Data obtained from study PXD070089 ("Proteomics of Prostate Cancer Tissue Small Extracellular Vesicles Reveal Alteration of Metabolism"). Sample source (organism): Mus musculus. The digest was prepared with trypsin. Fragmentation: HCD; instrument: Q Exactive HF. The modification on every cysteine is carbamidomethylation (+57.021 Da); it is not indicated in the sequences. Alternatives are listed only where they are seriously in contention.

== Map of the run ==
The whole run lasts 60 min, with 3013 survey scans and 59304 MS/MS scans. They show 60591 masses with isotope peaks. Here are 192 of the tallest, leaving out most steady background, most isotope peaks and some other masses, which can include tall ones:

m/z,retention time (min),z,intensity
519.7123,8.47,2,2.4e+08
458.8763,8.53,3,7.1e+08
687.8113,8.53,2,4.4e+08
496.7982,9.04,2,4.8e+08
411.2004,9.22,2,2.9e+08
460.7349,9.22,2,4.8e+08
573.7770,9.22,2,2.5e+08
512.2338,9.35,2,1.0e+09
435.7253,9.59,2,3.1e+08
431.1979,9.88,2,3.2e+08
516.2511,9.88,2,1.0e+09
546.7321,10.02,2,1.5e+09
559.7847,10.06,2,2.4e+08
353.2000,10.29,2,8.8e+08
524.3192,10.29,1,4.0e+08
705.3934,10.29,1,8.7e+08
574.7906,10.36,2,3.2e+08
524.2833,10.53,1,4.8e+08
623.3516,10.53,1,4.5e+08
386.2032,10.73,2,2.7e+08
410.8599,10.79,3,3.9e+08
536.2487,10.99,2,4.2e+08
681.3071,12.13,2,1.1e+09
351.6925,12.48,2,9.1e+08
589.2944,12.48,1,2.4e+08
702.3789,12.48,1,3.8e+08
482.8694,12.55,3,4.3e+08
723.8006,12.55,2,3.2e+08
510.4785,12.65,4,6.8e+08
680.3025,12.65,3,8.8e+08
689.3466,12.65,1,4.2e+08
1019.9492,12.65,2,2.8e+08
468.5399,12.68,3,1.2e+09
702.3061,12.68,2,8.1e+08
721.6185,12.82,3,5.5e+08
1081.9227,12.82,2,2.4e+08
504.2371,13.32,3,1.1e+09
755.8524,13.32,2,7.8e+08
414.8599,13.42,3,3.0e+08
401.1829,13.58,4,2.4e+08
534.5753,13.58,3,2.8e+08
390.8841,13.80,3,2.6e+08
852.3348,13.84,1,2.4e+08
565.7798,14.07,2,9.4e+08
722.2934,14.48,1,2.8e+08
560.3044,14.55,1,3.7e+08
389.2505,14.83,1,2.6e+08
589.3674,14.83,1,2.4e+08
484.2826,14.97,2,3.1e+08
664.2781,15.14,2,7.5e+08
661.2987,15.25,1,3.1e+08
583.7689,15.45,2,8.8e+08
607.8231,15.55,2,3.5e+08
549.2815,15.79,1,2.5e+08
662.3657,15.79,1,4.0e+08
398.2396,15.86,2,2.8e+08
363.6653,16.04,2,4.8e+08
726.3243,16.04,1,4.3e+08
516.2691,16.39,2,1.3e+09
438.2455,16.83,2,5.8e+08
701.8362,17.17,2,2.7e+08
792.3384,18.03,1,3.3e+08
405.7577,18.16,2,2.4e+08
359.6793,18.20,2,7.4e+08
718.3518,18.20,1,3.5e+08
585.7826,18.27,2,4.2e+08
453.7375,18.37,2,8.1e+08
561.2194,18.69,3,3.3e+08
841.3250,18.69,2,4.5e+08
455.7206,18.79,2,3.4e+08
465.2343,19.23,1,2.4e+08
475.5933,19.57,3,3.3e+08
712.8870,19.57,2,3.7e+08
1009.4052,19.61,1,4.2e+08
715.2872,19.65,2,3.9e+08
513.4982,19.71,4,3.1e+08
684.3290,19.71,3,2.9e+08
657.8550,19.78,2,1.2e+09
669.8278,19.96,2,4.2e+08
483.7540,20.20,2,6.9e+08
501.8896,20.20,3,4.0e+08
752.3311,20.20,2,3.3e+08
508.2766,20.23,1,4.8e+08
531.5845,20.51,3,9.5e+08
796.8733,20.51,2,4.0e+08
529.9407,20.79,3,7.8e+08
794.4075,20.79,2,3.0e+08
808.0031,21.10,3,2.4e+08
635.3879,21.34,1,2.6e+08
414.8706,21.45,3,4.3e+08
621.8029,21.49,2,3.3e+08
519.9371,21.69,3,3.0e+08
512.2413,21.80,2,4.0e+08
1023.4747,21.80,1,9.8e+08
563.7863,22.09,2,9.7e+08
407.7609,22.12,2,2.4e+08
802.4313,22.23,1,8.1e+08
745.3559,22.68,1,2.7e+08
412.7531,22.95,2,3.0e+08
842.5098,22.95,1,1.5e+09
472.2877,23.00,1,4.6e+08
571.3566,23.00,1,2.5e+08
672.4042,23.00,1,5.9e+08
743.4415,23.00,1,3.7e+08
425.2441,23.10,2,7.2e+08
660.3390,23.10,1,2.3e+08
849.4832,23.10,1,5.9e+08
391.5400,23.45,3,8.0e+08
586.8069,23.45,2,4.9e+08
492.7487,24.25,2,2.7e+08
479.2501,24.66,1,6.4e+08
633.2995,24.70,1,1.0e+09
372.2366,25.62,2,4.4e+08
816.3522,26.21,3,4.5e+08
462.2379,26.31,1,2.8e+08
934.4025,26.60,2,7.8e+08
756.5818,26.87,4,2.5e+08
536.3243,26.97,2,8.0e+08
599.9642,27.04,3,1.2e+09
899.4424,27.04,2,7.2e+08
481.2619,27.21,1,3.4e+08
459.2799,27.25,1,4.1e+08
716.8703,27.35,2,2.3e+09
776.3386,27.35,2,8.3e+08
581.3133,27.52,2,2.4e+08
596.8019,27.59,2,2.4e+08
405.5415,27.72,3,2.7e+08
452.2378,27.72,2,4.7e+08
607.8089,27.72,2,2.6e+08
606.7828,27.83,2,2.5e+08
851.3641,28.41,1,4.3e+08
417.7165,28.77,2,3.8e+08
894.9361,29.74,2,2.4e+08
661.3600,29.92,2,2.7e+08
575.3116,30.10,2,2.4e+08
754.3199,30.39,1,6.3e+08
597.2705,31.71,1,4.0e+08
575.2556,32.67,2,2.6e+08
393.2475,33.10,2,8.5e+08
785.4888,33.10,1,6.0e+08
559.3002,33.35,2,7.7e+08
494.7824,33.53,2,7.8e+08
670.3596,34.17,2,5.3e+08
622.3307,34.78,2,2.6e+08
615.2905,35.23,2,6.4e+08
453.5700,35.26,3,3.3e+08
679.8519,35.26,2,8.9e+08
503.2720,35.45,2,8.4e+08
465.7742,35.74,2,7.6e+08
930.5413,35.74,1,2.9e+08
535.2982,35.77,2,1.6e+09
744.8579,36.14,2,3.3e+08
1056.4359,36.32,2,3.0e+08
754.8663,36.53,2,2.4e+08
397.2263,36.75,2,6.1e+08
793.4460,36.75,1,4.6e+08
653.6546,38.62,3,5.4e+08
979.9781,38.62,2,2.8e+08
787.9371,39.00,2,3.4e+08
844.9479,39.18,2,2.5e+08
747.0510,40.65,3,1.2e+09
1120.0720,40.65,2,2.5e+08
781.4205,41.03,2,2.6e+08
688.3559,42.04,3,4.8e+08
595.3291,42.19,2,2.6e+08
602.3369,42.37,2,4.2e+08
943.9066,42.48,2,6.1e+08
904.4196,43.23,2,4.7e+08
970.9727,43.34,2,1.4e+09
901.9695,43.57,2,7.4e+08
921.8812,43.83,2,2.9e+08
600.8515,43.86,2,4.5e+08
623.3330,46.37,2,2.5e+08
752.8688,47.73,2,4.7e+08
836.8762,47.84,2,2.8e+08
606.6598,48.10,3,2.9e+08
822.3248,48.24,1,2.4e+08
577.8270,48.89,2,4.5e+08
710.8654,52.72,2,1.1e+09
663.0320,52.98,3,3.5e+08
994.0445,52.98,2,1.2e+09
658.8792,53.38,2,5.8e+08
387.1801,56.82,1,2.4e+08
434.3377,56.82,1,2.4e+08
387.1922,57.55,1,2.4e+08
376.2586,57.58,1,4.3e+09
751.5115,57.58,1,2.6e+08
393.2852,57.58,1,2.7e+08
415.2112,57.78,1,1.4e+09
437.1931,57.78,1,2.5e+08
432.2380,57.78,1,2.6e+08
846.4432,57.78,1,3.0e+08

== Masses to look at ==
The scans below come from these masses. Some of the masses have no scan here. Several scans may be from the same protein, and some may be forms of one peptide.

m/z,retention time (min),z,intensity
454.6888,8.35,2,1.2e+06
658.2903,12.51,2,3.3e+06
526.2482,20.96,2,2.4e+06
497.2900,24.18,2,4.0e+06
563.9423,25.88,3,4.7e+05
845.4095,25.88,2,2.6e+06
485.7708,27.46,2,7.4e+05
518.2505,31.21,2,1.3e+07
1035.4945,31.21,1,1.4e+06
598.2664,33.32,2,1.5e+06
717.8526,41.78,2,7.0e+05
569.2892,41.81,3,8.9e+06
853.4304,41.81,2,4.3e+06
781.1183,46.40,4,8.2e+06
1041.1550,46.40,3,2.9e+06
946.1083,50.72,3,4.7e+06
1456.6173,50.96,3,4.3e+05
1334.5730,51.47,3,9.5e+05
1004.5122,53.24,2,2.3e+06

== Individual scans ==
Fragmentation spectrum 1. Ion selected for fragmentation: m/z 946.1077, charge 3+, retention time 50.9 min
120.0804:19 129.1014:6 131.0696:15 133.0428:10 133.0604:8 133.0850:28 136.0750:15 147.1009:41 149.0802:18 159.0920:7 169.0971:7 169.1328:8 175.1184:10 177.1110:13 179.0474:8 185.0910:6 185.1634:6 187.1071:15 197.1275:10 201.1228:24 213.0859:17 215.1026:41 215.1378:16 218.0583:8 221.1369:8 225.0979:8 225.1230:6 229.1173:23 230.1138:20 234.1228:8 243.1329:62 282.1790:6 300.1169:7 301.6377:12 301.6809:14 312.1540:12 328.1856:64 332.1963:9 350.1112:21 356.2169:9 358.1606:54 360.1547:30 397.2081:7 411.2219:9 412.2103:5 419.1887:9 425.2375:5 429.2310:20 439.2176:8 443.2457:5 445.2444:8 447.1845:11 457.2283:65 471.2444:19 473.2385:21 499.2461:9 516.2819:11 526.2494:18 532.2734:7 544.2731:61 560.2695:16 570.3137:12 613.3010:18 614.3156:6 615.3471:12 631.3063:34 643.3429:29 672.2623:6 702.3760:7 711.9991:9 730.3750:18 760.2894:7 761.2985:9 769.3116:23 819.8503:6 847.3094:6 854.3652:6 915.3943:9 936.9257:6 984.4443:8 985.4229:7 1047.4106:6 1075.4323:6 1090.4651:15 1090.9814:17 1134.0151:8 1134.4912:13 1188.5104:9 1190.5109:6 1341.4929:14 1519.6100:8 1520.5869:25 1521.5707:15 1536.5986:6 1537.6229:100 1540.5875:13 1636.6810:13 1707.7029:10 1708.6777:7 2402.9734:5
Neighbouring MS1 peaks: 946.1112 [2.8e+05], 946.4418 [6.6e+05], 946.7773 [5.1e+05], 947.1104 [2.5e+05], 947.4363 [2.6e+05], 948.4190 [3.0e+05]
Matches:
1. VDLEISPDFLAVPVGGHENSHCICGN, near certain
Source protein: Pregnancy zone protein (Pzp, Q61838)
Labelled peaks:
  120.0804 imm(F)
  133.0428 imm(C(cam))
  133.0604 y1
  187.1071 a2
  215.1026 b2
  300.1169 int. SPD
  328.1856 b3
  332.1963 int. FLA
  350.1112 y3
  356.2169 int. LEI
  358.1606 int. DLE
  360.1547 int. PDF
  429.2310 a4
  439.2176 b4-H2O
  443.2457 int. LEIS
  447.1845 int. SPDF
  457.2283 b4
  471.2444 int. DLEI
  473.2385 int. PDFL
  544.2731 int. PDFLA
  570.3137 b5
  643.3429 int. PDFLAV
  760.2894 y6
  769.3116 y14 2+
  847.3094 y7
  854.3652 y16 2+
  984.4443 y18 2+
  1090.4651 y20 2+
  1134.0151 y21 2+
  1341.4929 y12
  1519.6100 y14-H2O
  1520.5869 y14-NH3
  1537.6229 y14
  1636.6810 y15
  1707.7029 y16

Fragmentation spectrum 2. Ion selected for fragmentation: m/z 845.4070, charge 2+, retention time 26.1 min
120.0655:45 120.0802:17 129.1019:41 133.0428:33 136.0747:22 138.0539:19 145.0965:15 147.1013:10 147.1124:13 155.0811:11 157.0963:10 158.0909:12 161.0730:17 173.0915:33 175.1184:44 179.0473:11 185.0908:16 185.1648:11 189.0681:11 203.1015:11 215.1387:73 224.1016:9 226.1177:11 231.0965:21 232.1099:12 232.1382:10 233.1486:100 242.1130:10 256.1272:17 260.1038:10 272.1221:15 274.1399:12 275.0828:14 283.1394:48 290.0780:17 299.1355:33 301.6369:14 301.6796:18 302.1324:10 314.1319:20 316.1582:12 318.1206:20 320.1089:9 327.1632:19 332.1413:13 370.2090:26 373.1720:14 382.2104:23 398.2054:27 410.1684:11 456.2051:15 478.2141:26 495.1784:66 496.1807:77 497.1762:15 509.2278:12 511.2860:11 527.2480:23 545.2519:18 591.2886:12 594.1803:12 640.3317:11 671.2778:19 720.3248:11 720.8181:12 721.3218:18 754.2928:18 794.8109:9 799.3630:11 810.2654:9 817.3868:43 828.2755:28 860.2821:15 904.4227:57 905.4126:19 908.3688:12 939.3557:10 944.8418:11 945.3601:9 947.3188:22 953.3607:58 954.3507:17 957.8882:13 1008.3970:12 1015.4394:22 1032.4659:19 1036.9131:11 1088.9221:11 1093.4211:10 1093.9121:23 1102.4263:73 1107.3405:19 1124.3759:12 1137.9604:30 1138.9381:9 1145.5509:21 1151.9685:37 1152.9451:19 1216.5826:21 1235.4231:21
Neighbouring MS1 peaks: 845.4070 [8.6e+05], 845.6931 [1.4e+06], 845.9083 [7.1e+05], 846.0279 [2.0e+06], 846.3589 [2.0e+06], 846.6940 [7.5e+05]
Matches:
1. TATAEALQSPELCGNK, near certain
Source protein: Pregnancy zone protein (Pzp, Q61838)
Labelled peaks:
  129.1019 y1-H2O
  133.0428 imm(C(cam))
  145.0965 a2
  147.1124 y1
  155.0811 b2-H2O
  173.0915 b2
  256.1272 b3-H2O
  272.1221 int. AEA
  274.1399 b3
  302.1324 int. TAE
  314.1319 int. SPE
  327.1632 b4-H2O
  373.1720 int. ATAE
  456.2051 b5-H2O
  478.2141 y4
  527.2480 b6-H2O
  545.2519 b6
  591.2886 y5
  640.3317 b7-H2O
  671.2778 int. PELCGN
  720.3248 y6
  799.3630 y7-H2O
  817.3868 y7
  904.4227 y8
  1015.4394 y9-NH3
  1032.4659 y9
  1145.5509 y10
  1216.5826 y11

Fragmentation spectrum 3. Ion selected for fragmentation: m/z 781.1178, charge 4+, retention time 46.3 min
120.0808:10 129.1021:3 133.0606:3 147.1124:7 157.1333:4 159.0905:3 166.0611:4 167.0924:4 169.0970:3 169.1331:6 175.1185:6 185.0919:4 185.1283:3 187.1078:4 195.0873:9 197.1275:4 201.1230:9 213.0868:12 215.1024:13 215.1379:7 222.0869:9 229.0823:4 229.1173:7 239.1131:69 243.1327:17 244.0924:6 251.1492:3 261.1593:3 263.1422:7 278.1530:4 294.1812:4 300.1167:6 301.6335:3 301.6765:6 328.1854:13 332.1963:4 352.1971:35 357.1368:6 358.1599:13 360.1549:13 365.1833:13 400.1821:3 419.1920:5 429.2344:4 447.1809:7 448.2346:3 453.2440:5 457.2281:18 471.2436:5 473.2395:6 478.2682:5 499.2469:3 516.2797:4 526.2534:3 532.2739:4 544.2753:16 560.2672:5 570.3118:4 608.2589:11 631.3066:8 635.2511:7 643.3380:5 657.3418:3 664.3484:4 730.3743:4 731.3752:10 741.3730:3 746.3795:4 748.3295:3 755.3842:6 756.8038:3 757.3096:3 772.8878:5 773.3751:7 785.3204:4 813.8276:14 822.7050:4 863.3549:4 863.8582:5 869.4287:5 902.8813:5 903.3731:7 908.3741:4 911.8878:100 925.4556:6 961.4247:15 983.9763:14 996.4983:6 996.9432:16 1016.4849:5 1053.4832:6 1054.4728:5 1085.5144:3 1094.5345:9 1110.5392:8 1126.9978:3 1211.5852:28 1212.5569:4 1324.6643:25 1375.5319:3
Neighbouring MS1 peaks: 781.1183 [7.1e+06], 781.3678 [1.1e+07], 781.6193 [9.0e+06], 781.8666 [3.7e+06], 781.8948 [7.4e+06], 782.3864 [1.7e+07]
Compared with scan 1, the neutral mass is about 285.14 Da heavier. Shared peaks include scan 1's b2, b3, b4 and b5. Shifted by that mass, divided by the ion's charge: that scan's y3 to 635.2511 (y5 here), y14 2+ to 911.8878 (y16 2+ here), y16 2+ to 996.9432 (y18 2+ here), y18 2+ to 1126.9978 (y20 2+ here).
Matches:
1. VDLEISPDFLAVPVGGHENSHCICGNER, near certain
Source protein: Pregnancy zone protein (Pzp, Q61838)
Labelled peaks:
  120.0808 imm(F)
  175.1185 y1
  187.1078 a2
  215.1024 b2
  300.1167 int. SPD
  328.1854 b3
  332.1963 int. FLA
  358.1599 int. DLE
  360.1549 int. PDF
  429.2344 a4
  457.2281 b4
  471.2436 int. DLEI
  473.2395 int. PDFL
  544.2753 int. PDFLA
  570.3118 b5
  608.2589 y16 3+
  635.2511 y5
  657.3418 b6
  748.3295 y6
  756.8038 y12 2+
  757.3096 y12 2+ isotope
  785.3204 y13 2+
  813.8276 y14 2+
  863.3549 y15 2+
  863.8582 y15 2+ isotope
  869.4287 b8
  902.8813 y16-H2O 2+
  903.3731 y16-NH3 2+
  908.3741 y7
  911.8878 y16 2+
  961.4247 y17 2+
  996.9432 y18 2+
  1016.4849 b9
  1053.4832 y19 2+
  1126.9978 y20 2+
  1375.5319 y11

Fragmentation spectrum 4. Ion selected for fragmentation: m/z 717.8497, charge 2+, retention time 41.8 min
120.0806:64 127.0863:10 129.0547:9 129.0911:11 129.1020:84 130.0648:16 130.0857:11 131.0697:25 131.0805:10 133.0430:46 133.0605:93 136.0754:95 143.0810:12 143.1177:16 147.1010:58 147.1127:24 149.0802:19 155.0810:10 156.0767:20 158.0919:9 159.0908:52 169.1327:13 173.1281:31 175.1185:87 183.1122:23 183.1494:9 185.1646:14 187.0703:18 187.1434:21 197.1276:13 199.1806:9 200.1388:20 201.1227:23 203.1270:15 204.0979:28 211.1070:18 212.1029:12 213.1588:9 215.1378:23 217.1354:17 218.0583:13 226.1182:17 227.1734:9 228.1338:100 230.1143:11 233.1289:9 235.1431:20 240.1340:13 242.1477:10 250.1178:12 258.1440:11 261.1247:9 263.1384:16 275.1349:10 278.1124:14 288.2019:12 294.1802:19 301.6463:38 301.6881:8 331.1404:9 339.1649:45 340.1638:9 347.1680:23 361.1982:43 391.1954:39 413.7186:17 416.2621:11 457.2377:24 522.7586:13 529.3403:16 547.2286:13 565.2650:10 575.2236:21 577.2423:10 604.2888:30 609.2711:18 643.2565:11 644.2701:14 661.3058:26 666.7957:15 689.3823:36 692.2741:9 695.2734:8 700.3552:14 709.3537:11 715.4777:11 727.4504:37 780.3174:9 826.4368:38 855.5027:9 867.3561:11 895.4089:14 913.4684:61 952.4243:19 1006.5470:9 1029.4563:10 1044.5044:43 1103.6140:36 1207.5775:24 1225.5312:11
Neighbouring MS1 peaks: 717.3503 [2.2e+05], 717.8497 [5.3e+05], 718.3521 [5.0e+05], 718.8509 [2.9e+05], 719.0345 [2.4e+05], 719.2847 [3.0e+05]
Matches:
1. LNYMSHCIQIR, near certain
Source protein: Pregnancy zone protein (Pzp, Q61838)
Labelled peaks:
  133.0430 imm(C(cam))
  136.0754 imm(Y)
  158.0919 y1-NH3
  175.1185 y1
  200.1388 a2
  211.1070 b2-NH3
  228.1338 b2
  288.2019 y2
  391.1954 b3
  413.7186 y6 2+
  416.2621 y3
  457.2377 y7 2+
  522.7586 y8 2+
  529.3403 y4
  604.2888 y9 2+
  609.2711 b5
  661.3058 y10 2+
  689.3823 y5
  826.4368 y6
  913.4684 y7
  1044.5044 y8
  1207.5775 y9

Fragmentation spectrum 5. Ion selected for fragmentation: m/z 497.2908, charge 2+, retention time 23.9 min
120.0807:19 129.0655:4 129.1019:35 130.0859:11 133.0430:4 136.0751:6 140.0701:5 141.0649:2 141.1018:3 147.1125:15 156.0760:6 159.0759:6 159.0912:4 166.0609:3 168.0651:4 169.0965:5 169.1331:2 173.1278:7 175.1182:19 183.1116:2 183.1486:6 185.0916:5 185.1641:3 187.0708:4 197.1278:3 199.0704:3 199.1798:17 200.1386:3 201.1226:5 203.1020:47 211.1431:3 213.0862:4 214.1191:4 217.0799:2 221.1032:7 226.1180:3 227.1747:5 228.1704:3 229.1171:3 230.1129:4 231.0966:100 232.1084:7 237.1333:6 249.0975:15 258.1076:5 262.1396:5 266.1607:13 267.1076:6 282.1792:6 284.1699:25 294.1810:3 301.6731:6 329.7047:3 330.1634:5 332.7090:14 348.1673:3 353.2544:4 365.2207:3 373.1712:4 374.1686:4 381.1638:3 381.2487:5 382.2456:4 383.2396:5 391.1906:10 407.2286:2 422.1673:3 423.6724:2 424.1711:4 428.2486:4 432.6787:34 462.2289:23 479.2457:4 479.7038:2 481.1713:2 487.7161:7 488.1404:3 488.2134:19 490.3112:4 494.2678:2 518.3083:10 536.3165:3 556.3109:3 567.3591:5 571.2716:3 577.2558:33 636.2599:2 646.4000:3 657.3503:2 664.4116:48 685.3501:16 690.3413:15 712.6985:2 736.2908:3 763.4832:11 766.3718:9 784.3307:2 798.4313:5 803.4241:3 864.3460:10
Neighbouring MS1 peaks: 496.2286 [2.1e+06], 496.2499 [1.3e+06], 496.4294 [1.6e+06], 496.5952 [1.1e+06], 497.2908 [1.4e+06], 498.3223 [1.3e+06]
Matches:
1. TEVPALVHK, near certain
Source protein: Pregnancy zone protein (Pzp, Q61838)
Labelled peaks:
  129.1019 y1-H2O
  130.0859 y1-NH3
  147.1125 y1
  203.1020 a2
  213.0862 b2-H2O
  231.0966 b2
  266.1607 y2-H2O
  282.1792 int. PAL
  284.1699 y2
  330.1634 b3
  332.7090 y6 2+
  381.2487 int. VPAL
  382.2456 y7 2+
  383.2396 y3
  518.3083 int. PALVH
  567.3591 y5
  664.4116 y6
  763.4832 y7

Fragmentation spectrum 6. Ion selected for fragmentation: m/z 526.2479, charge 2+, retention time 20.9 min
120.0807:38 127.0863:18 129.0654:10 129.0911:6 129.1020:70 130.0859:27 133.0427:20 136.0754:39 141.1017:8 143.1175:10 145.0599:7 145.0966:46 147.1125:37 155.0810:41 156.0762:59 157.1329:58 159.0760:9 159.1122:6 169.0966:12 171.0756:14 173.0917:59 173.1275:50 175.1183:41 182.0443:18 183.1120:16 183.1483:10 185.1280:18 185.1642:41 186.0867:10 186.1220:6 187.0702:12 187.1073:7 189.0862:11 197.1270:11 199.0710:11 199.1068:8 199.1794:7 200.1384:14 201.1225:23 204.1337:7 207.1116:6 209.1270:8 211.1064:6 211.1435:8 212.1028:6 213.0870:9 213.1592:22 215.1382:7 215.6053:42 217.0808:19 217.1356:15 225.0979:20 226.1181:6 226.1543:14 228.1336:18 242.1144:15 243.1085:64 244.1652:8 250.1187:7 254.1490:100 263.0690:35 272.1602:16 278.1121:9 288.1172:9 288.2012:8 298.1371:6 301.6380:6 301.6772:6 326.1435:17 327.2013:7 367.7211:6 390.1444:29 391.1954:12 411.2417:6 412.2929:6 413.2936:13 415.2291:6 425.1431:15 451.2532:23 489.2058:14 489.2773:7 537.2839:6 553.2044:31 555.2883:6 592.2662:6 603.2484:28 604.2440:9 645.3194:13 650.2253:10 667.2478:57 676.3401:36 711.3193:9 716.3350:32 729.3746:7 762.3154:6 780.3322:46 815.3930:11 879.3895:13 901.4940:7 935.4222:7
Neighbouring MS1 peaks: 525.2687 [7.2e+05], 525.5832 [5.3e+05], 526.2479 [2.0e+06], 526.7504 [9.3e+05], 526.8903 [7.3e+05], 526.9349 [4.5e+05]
Matches:
1. ATVLNYM[Oxidation]SH, near certain
Source protein: Pregnancy zone protein (Pzp, Q61838)
Labelled peaks:
  136.0754 imm(Y)
  145.0966 a2
  155.0810 b2-H2O
  156.0762 y1
  173.0917 b2
  225.0979 y2-H2O
  243.1085 y2
  244.1652 a3
  254.1490 b3-H2O
  272.1602 b3
  326.1435 y3-CH4SO
  327.2013 int. VLN
  390.1444 y3
  391.1954 int. LNY
  489.2058 y4-CH4SO
  553.2044 y4
  603.2484 y5-CH4SO
  645.3194 b6-NH3
  650.2253 y5-NH3
  667.2478 y5
  716.3350 y6-CH4SO
  762.3154 y6-H2O
  780.3322 y6

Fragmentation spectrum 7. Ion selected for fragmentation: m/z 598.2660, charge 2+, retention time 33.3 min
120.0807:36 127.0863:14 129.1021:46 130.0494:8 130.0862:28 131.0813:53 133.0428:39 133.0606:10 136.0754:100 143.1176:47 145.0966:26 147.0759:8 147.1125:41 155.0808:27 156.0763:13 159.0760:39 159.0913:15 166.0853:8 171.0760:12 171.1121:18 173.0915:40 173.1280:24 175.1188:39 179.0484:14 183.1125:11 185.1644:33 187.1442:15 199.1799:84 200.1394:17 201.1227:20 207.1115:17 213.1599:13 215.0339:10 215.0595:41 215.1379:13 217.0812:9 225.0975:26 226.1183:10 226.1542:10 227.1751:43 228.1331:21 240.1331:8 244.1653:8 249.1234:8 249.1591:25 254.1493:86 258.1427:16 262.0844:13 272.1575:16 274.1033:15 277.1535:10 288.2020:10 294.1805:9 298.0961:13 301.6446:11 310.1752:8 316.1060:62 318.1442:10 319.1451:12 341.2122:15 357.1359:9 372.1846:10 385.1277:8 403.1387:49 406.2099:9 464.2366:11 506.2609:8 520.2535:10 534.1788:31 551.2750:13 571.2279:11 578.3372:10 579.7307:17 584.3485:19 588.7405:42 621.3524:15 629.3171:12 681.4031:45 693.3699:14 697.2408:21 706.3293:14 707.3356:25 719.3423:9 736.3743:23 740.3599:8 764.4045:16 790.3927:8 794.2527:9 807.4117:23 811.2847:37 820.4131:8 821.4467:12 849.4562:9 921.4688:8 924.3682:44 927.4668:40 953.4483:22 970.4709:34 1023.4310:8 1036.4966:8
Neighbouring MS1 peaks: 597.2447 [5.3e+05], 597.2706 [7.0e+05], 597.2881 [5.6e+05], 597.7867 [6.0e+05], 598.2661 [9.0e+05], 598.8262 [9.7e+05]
Relative to scan 6, the neutral mass is about 144.04 Da heavier. Recurring here: that scan's b2 and b3. Shifted by that mass: scan 6's y3 to 534.1788 (y4 here), y4 to 697.2408 (y5 here), y5 to 811.2847 (y6 here), y6 to 924.3682 (y7 here).
Matches:
1. ATVLNYMSHC, near certain
Source protein: Pregnancy zone protein (Pzp, Q61838)
Labelled peaks:
  133.0428 imm(C(cam))
  136.0754 imm(Y)
  145.0966 a2
  155.0808 b2-H2O
  173.0915 b2
  179.0484 y1
  244.1653 a3
  254.1493 b3-H2O
  272.1575 b3
  298.0961 y2-H2O
  316.1060 y2
  385.1277 y3-H2O
  403.1387 y3
  534.1788 y4
  697.2408 y5
  794.2527 y6-NH3
  811.2847 y6
  924.3682 y7
  1023.4310 y8

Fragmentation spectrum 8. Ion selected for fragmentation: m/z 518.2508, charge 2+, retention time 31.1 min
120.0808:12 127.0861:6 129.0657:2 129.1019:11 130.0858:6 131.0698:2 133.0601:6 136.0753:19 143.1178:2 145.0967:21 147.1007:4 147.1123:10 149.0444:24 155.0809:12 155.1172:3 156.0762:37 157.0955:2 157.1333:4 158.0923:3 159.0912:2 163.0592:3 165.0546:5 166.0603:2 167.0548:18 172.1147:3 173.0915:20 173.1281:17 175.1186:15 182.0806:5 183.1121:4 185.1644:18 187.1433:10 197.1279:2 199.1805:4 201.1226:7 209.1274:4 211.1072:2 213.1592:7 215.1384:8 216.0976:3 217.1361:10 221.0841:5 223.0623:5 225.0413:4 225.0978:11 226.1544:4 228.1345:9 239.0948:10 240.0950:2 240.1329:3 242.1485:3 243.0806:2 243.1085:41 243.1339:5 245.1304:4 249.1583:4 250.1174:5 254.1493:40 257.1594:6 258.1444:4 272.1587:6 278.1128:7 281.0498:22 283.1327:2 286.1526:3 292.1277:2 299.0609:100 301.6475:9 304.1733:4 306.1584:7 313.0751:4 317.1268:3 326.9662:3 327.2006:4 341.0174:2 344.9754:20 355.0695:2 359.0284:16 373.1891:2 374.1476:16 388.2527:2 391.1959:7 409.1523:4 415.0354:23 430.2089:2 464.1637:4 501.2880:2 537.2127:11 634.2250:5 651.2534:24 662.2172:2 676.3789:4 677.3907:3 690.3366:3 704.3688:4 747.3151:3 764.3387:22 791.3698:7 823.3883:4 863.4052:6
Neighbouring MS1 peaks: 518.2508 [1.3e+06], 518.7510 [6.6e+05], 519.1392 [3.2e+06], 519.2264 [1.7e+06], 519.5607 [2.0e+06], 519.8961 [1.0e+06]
Compared with scan 6, this peptide measures about 15.99 Da lighter. Shared peaks include scan 6's b2, b3, y1 and y2. Shifted by that mass: that scan's y3 to 374.1476, y4 to 537.2127, y5 to 651.2534, y6 to 764.3387.
Matches:
1. ATVLNYMSH, near certain
Source protein: Pregnancy zone protein (Pzp, Q61838)
Labelled peaks:
  136.0753 imm(Y)
  145.0967 a2
  155.0809 b2-H2O
  156.0762 y1
  173.0915 b2
  225.0978 y2-H2O
  243.1085 y2
  254.1493 b3-H2O
  272.1587 b3
  317.1268 y5-H2O 2+
  327.2006 int. VLN
  374.1476 y3
  391.1959 int. LNY
  409.1523 int. NYM
  537.2127 y4
  634.2250 y5-NH3
  651.2534 y5
  747.3151 y6-NH3
  764.3387 y6
  863.4052 y7

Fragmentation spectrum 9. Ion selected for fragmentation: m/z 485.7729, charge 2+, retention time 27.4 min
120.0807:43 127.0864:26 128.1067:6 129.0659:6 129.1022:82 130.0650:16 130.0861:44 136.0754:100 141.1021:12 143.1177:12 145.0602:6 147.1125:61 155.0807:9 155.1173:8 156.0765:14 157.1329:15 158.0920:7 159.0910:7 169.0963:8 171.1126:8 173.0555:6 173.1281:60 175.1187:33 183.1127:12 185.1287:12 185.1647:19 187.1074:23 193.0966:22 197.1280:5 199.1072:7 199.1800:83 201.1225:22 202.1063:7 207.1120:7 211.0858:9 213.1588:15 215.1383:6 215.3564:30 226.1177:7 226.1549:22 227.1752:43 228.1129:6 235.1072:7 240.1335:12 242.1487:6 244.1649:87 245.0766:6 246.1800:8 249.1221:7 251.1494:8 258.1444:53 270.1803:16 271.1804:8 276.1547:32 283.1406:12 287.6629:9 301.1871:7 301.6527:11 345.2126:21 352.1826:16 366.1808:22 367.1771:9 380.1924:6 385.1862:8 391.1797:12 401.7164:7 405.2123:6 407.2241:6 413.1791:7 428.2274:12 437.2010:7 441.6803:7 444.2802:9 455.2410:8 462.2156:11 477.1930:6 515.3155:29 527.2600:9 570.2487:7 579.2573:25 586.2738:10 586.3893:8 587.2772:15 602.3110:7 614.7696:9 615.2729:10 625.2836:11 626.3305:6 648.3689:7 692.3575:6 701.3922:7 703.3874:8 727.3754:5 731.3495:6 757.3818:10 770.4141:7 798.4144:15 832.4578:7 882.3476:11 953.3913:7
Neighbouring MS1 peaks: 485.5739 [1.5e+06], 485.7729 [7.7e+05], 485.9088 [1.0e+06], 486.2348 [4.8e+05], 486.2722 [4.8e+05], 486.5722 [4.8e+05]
Matches:
1. TVS[Dehydrated]WAVTPK, very likely
Source protein: Pregnancy zone protein (Pzp, Q61838)
Labelled peaks:
  129.1022 y1-H2O
  130.0861 y1-NH3
  147.1125 y1
  159.0910 imm(W)
  173.1281 a2
  183.1127 b2-H2O
  201.1225 b2
  226.1549 y2-H2O
  242.1487 a3
  244.1649 y2
  345.2126 y3
  444.2802 y4
  515.3155 y5
  527.2600 b5
  626.3305 b6
  701.3922 y6
  727.3754 b7
  770.4141 y7

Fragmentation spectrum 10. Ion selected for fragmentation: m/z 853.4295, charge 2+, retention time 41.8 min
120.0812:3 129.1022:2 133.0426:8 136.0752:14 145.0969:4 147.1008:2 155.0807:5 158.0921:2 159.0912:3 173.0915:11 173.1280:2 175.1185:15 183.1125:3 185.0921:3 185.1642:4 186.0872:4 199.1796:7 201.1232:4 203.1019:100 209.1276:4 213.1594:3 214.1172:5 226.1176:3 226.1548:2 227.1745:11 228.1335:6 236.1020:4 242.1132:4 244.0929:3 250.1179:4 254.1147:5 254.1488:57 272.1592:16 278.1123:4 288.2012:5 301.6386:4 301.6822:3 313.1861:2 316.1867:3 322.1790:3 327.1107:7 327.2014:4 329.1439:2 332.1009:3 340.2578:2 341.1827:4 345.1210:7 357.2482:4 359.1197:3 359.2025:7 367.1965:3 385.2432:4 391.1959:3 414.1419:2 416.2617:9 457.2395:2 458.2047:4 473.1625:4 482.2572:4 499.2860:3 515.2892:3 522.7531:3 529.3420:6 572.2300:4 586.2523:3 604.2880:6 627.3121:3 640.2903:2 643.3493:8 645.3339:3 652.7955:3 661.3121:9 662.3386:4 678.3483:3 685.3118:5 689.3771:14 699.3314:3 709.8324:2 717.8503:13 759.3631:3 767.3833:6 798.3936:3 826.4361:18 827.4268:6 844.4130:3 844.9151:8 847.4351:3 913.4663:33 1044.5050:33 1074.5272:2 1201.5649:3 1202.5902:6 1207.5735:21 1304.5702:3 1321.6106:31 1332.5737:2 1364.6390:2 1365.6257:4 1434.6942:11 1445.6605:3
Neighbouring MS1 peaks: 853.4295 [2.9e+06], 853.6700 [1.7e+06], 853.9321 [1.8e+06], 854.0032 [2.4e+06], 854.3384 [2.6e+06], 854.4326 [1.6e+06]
Against scan 4, this peptide measures about 271.16 Da heavier. Shared peaks include that scan's y6, y7, y7 2+, y8, y8 2+, y9, y9 2+ and y10 2+. Shifted by that mass: that scan's b2 to 499.2860 (b5 here).
Matches:
1. ATVLNYMSHCIQIR, near certain
Source protein: Pregnancy zone protein (Pzp, Q61838)
Labelled peaks:
  133.0426 imm(C(cam))
  136.0752 imm(Y)
  145.0969 a2
  155.0807 b2-H2O
  158.0921 y1-NH3
  173.0915 b2
  173.1280 int. TV-CO
  175.1185 y1
  183.1125 int. TV-H2O
  185.1642 int. VL-CO
  201.1232 int. TV
  213.1594 int. VL
  228.1335 int. LN
  250.1179 int. NY-CO
  254.1488 b3-H2O
  272.1592 b3
  278.1123 int. NY
  288.2012 y2
  327.2014 int. VLN
  357.2482 a4
  385.2432 b4
  391.1959 int. LNY
  416.2617 y3
  457.2395 y7 2+
  482.2572 b5-NH3
  499.2860 b5
  522.7531 y8 2+
  529.3420 y4
  604.2880 y9 2+
  652.7955 y10-NH3 2+
  661.3121 y10 2+
  689.3771 y5
  709.8324 b12 2+
  717.8503 y11 2+
  767.3833 y12 2+
  826.4361 y6
  844.4130 precursor-H2O 2+
  844.9151 precursor-NH3 2+
  913.4663 y7
  1044.5050 y8
  1207.5735 y9
  1304.5702 y10-NH3
  1321.6106 y10
  1434.6942 y11

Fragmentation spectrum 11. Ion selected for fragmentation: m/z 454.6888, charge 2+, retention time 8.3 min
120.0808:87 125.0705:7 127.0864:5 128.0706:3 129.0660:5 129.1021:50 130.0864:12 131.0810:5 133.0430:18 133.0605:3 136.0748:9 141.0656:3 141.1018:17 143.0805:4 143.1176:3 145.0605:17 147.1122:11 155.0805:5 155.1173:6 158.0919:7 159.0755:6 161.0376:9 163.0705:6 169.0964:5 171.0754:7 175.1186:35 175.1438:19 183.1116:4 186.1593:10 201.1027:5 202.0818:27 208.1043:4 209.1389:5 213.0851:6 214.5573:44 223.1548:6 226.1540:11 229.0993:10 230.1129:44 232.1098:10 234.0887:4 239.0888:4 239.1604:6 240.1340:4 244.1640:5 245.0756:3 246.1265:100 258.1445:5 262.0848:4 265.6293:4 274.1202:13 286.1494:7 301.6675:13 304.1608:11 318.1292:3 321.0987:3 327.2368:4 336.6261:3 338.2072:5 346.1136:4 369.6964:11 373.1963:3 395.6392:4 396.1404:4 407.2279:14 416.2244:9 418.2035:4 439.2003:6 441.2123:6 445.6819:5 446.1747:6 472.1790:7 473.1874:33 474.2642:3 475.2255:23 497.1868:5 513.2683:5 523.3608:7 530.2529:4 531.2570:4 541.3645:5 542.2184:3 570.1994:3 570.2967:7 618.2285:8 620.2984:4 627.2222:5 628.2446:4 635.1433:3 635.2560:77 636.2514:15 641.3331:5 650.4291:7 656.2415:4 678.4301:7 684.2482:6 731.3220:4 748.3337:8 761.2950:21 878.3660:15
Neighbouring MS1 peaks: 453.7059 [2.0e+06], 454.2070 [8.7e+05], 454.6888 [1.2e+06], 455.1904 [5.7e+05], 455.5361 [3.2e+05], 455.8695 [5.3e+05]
Compared with scan 3, this peptide measures about 2213.08 Da lighter. Shared peaks include that scan's y1, y5 and y6.
Matches:
1. CICGNER, near certain
Source protein: Pregnancy zone protein (Pzp, Q61838)
Labelled peaks:
  133.0430 a1
  158.0919 y1-NH3
  175.1186 y1
  246.1265 a2
  274.1202 b2
  286.1494 y2-H2O
  304.1608 y2
  318.1292 y5 2+
  418.2035 y3
  445.6819 precursor-H2O 2+
  446.1747 precursor-NH3 2+
  475.2255 y4
  618.2285 y5-NH3
  635.2560 y5
  748.3337 y6

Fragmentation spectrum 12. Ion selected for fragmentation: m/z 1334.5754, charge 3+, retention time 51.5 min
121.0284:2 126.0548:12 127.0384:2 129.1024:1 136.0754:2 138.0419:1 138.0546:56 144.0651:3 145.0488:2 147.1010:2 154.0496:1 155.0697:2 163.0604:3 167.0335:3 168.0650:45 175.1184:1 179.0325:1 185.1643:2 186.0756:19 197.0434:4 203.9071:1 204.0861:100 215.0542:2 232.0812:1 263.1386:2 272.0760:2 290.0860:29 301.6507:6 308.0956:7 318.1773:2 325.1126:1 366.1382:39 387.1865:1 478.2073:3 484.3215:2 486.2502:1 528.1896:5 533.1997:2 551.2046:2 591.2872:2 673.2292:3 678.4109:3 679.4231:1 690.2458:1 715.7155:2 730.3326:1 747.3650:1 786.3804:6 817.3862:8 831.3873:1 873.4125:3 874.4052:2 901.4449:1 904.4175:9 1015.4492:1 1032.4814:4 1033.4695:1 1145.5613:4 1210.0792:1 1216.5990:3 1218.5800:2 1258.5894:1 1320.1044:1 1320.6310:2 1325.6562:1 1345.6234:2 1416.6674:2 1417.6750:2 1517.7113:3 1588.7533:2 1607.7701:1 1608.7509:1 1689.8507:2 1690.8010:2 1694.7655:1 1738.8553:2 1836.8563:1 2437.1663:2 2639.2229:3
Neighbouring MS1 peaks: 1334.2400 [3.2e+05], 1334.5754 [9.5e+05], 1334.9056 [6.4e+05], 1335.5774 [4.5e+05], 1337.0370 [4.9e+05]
Matches:
1. SLGEVN[Glycan:HexNAc3Hex4NeuGc1]FTATAEALQSPELCGNK as its M+1 isotope, very likely
Source protein: Pregnancy zone protein (Pzp, Q61838)
Labelled peaks:
  129.1024 y1-H2O
  138.0546 ox HexNAc fragment
  144.0651 ox HexNAc fragment
  168.0650 ox HexNAc-2H2O
  186.0756 ox HexNAc-H2O
  204.0861 ox HexNAc
  290.0860 ox NeuGc-H2O
  308.0956 ox NeuGc
  318.1773 y3
  366.1382 ox HexHexNAc
  387.1865 b4
  478.2073 y4
  486.2502 b5
  528.1896 ox Hex2HexNAc
  591.2872 y5
  730.3326 b7-NH3
  747.3650 b7
  786.3804 y15-NH3 2+
  817.3862 y7
  831.3873 b8-NH3
  901.4449 b9-H2O
  904.4175 y8
  1015.4492 y9-NH3
  1032.4814 y9
  1145.5613 y10
  1216.5990 y11
  1218.5800 Y0 2+
  1320.1044 Y1 2+
  1345.6234 y12
  1416.6674 y13
  1417.6750 y13 isotope
  1517.7113 y14
  1588.7533 y15
  1836.8563 y17
  2639.2229 Y1

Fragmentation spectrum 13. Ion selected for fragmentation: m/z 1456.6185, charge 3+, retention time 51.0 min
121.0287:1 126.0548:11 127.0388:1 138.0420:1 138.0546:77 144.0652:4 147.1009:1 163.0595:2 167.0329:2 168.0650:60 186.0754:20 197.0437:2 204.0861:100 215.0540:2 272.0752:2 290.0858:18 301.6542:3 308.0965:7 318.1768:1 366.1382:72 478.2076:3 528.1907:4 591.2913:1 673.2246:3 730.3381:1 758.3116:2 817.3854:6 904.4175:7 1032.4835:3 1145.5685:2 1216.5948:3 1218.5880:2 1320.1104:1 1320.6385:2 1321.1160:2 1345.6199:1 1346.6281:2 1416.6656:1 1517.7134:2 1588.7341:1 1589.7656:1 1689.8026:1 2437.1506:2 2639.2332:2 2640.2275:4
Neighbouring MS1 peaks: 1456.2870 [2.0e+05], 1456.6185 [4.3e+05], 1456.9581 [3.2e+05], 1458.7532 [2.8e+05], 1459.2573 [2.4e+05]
Matches:
1. SLGEVN[Glycan:HexNAc4Hex5NeuGc1]FTATAEALQSPELCGNK as its M+2 isotope, very likely
Source protein: Pregnancy zone protein (Pzp, Q61838)
Labelled peaks:
  138.0546 ox HexNAc fragment
  144.0652 ox HexNAc fragment
  168.0650 ox HexNAc-2H2O
  186.0754 ox HexNAc-H2O
  204.0861 ox HexNAc
  290.0858 ox NeuGc-H2O
  308.0965 ox NeuGc
  318.1768 y3
  366.1382 ox HexHexNAc
  478.2076 y4
  528.1907 ox Hex2HexNAc
  591.2913 y5
  730.3381 b7-NH3
  817.3854 y7
  904.4175 y8
  1032.4835 y9
  1145.5685 y10
  1216.5948 y11
  1218.5880 Y0 2+
  1320.1104 Y1 2+
  1345.6199 y12
  1346.6281 y12 isotope
  1416.6656 y13
  1517.7134 y14
  1588.7341 y15
  1689.8026 y16
  2639.2332 Y1
  2640.2275 Y1 isotope

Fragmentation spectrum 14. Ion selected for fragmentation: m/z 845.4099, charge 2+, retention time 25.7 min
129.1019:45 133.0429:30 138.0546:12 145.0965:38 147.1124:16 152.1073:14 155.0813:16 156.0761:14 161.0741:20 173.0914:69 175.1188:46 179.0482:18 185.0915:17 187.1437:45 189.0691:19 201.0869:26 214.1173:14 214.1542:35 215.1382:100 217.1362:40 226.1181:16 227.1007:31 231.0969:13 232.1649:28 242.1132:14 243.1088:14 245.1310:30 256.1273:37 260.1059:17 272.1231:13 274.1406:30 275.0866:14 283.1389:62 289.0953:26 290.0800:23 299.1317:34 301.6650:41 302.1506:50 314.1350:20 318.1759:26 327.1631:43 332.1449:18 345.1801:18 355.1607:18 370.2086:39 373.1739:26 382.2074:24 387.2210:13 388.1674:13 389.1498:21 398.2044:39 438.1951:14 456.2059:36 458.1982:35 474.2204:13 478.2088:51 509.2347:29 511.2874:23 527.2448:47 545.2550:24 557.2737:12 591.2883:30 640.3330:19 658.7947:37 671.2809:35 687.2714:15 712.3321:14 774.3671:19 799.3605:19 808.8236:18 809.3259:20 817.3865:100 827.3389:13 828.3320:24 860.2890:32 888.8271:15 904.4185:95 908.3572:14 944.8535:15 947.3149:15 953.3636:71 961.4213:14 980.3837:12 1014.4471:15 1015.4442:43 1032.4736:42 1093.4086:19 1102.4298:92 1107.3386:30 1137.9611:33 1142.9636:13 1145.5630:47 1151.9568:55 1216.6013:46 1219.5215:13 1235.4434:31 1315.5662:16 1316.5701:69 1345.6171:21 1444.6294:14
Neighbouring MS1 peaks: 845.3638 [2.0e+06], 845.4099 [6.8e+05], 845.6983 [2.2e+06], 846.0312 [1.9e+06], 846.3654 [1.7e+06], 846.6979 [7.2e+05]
The same precursor as scan 2 and at about the same time. Recurring here: that scan's y1, y4, y5, y7, y8, y9, y10 and y11.
Matches:
1. TATAEALQSPELCGNK, near certain
Source protein: Pregnancy zone protein (Pzp, Q61838)
Labelled peaks:
  129.1019 y1-H2O
  133.0429 imm(C(cam))
  145.0965 a2
  147.1124 y1
  155.0813 b2-H2O
  173.0914 b2
  256.1273 b3-H2O
  272.1231 int. AEA
  274.1406 b3
  314.1350 int. SPE
  318.1759 y3
  327.1631 b4-H2O
  345.1801 b4
  373.1739 int. ATAE
  456.2059 b5-H2O
  474.2204 b5
  478.2088 y4
  527.2448 b6-H2O
  545.2550 b6
  591.2883 y5
  640.3330 b7-H2O
  671.2809 int. PELCGN
  817.3865 y7
  904.4185 y8
  1014.4471 y9-H2O
  1015.4442 y9-NH3
  1032.4736 y9
  1145.5630 y10
  1216.6013 y11
  1345.6171 y12

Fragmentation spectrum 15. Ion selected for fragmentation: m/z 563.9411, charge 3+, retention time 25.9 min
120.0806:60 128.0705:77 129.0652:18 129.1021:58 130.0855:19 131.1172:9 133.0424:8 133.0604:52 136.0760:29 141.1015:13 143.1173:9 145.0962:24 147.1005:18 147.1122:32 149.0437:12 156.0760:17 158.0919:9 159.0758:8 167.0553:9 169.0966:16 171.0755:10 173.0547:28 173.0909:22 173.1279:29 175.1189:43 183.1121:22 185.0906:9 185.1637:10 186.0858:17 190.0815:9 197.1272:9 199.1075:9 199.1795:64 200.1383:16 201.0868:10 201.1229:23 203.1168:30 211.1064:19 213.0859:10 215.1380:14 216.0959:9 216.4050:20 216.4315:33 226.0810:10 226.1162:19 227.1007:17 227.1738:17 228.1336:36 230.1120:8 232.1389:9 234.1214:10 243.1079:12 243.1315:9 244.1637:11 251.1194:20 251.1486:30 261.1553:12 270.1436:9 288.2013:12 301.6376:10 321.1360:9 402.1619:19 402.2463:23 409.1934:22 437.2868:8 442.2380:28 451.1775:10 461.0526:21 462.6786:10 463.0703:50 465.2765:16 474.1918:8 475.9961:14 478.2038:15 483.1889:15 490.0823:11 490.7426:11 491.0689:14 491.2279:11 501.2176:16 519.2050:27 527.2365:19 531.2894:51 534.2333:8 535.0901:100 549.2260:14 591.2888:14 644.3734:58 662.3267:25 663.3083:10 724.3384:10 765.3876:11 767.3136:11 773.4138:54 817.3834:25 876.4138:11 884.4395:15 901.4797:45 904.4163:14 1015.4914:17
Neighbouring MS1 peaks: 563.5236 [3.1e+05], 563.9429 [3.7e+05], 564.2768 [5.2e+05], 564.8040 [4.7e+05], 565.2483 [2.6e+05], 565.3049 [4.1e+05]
Same neutral mass as scan 2, in a different charge state and at about the same time. The peaks in common include that scan's b2, y1, y4, y5, y7 and y8.
Matches:
1. TATAEALQSPELCGNK, likely
Source protein: Pregnancy zone protein (Pzp, Q61838), if the peptide is right
Labelled peaks:
  129.1021 y1-H2O
  130.0855 y1-NH3
  133.0424 imm(C(cam))
  145.0962 a2
  147.1122 y1
  173.0909 b2
  261.1553 y2
  409.1934 y7 2+
  478.2038 y4
  591.2888 y5
  817.3834 y7
  904.4163 y8

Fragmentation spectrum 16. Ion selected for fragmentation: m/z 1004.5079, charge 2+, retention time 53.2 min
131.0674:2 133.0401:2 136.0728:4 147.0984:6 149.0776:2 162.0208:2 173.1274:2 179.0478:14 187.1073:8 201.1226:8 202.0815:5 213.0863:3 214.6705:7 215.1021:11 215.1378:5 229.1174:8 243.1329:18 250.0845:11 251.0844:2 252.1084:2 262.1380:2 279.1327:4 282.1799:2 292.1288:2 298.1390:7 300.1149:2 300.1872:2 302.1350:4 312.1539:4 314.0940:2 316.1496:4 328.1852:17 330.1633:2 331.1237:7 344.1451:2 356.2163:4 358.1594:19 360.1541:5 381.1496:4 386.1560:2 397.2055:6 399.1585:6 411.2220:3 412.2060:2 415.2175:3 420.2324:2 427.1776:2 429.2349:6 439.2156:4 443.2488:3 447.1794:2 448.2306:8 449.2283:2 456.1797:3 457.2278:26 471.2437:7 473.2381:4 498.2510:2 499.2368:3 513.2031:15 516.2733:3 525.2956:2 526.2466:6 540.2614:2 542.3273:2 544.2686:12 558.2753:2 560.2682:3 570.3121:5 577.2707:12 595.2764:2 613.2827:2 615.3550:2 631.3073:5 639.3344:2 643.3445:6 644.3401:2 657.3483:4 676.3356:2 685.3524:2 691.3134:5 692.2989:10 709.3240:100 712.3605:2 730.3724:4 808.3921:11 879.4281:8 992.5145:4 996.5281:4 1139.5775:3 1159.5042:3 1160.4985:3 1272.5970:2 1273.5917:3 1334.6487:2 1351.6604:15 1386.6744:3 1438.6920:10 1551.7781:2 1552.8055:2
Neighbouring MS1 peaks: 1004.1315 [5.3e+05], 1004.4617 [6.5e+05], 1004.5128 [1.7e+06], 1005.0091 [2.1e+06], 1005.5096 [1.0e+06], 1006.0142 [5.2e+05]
Compared with scan 1, the neutral mass is about 828.30 Da lighter. Shared peaks include that scan's b2, b3, b4 and b5. Shifted by that mass: that scan's y12 to 513.2031 (y5 here), y14 to 709.3240 (y7 here), y15 to 808.3921 (y8 here).
Matches:
1. VDLEISPDFLAVPVGGHEN, near certain
Source protein: Pregnancy zone protein (Pzp, Q61838)
Labelled peaks:
  173.1274 int. IS-CO
  187.1073 a2
  201.1226 int. IS
  213.0863 int. PD
  215.1021 b2
  215.1378 int. LE-CO
  229.1174 int. DL
  243.1329 int. LE
  252.1084 int. GGH
  300.1872 a3
  312.1539 int. EIS-H2O
  328.1852 b3
  330.1633 int. EIS
  356.2163 int. LEI
  358.1594 int. DLE
  360.1541 int. PDF
  381.1496 y3-H2O
  399.1585 y3
  429.2349 a4
  439.2156 b4-H2O
  443.2488 int. LEIS
  448.2306 int. PVGGH
  456.1797 y4
  457.2278 b4
  471.2437 int. DLEI
  473.2381 int. PDFL
  513.2031 y5
  570.3121 b5
  577.2707 int. PVGGHE
  639.3344 b6-H2O
  643.3445 int. PDFLAV
  657.3483 b6
  676.3356 y13 2+
  691.3134 y7-H2O
  692.2989 y7-NH3
  709.3240 y7
  808.3921 y8
  879.4281 y9
  992.5145 y10
  1139.5775 y11
  1351.6604 y13
  1438.6920 y14
  1551.7781 y15

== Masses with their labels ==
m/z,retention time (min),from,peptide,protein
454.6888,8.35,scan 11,CICGNER,Pzp
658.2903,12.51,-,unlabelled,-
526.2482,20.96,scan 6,ATVLNYM[Oxidation]SH,Pzp
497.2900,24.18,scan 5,TEVPALVHK,Pzp
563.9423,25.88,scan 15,TATAEALQSPELCGNK (uncertain),"Pzp, if the peptide is right"
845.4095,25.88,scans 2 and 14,TATAEALQSPELCGNK,Pzp
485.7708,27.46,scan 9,TVS[Dehydrated]WAVTPK,Pzp
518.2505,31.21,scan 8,ATVLNYMSH,Pzp
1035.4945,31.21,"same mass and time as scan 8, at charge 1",ATVLNYMSH,Pzp
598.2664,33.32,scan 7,ATVLNYMSHC,Pzp
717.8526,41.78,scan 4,LNYMSHCIQIR,Pzp
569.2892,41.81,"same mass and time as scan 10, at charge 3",ATVLNYMSHCIQIR,Pzp
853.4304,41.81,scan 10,ATVLNYMSHCIQIR,Pzp
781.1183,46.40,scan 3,VDLEISPDFLAVPVGGHENSHCICGNER,Pzp
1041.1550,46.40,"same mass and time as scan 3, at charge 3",VDLEISPDFLAVPVGGHENSHCICGNER,Pzp
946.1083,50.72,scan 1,VDLEISPDFLAVPVGGHENSHCICGN,Pzp
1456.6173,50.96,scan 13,SLGEVN[Glycan:HexNAc4Hex5NeuGc1]FTATAEALQSPELCGNK as its M+2 isotope,Pzp
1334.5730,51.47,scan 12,SLGEVN[Glycan:HexNAc3Hex4NeuGc1]FTATAEALQSPELCGNK as its M+1 isotope,Pzp
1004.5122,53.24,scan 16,VDLEISPDFLAVPVGGHEN,Pzp

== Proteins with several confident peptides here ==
- Scans 1, 2, 3, 4, 5, 6, 7, 8, 9, 10, 11, 12, 13, 14 and 16: 12 peptides of Pregnancy zone protein (Pzp, Q61838). These scans cover residues 824-865, 867-898 and 900-908 of its 1495 residues. Scan 15 may belong here too.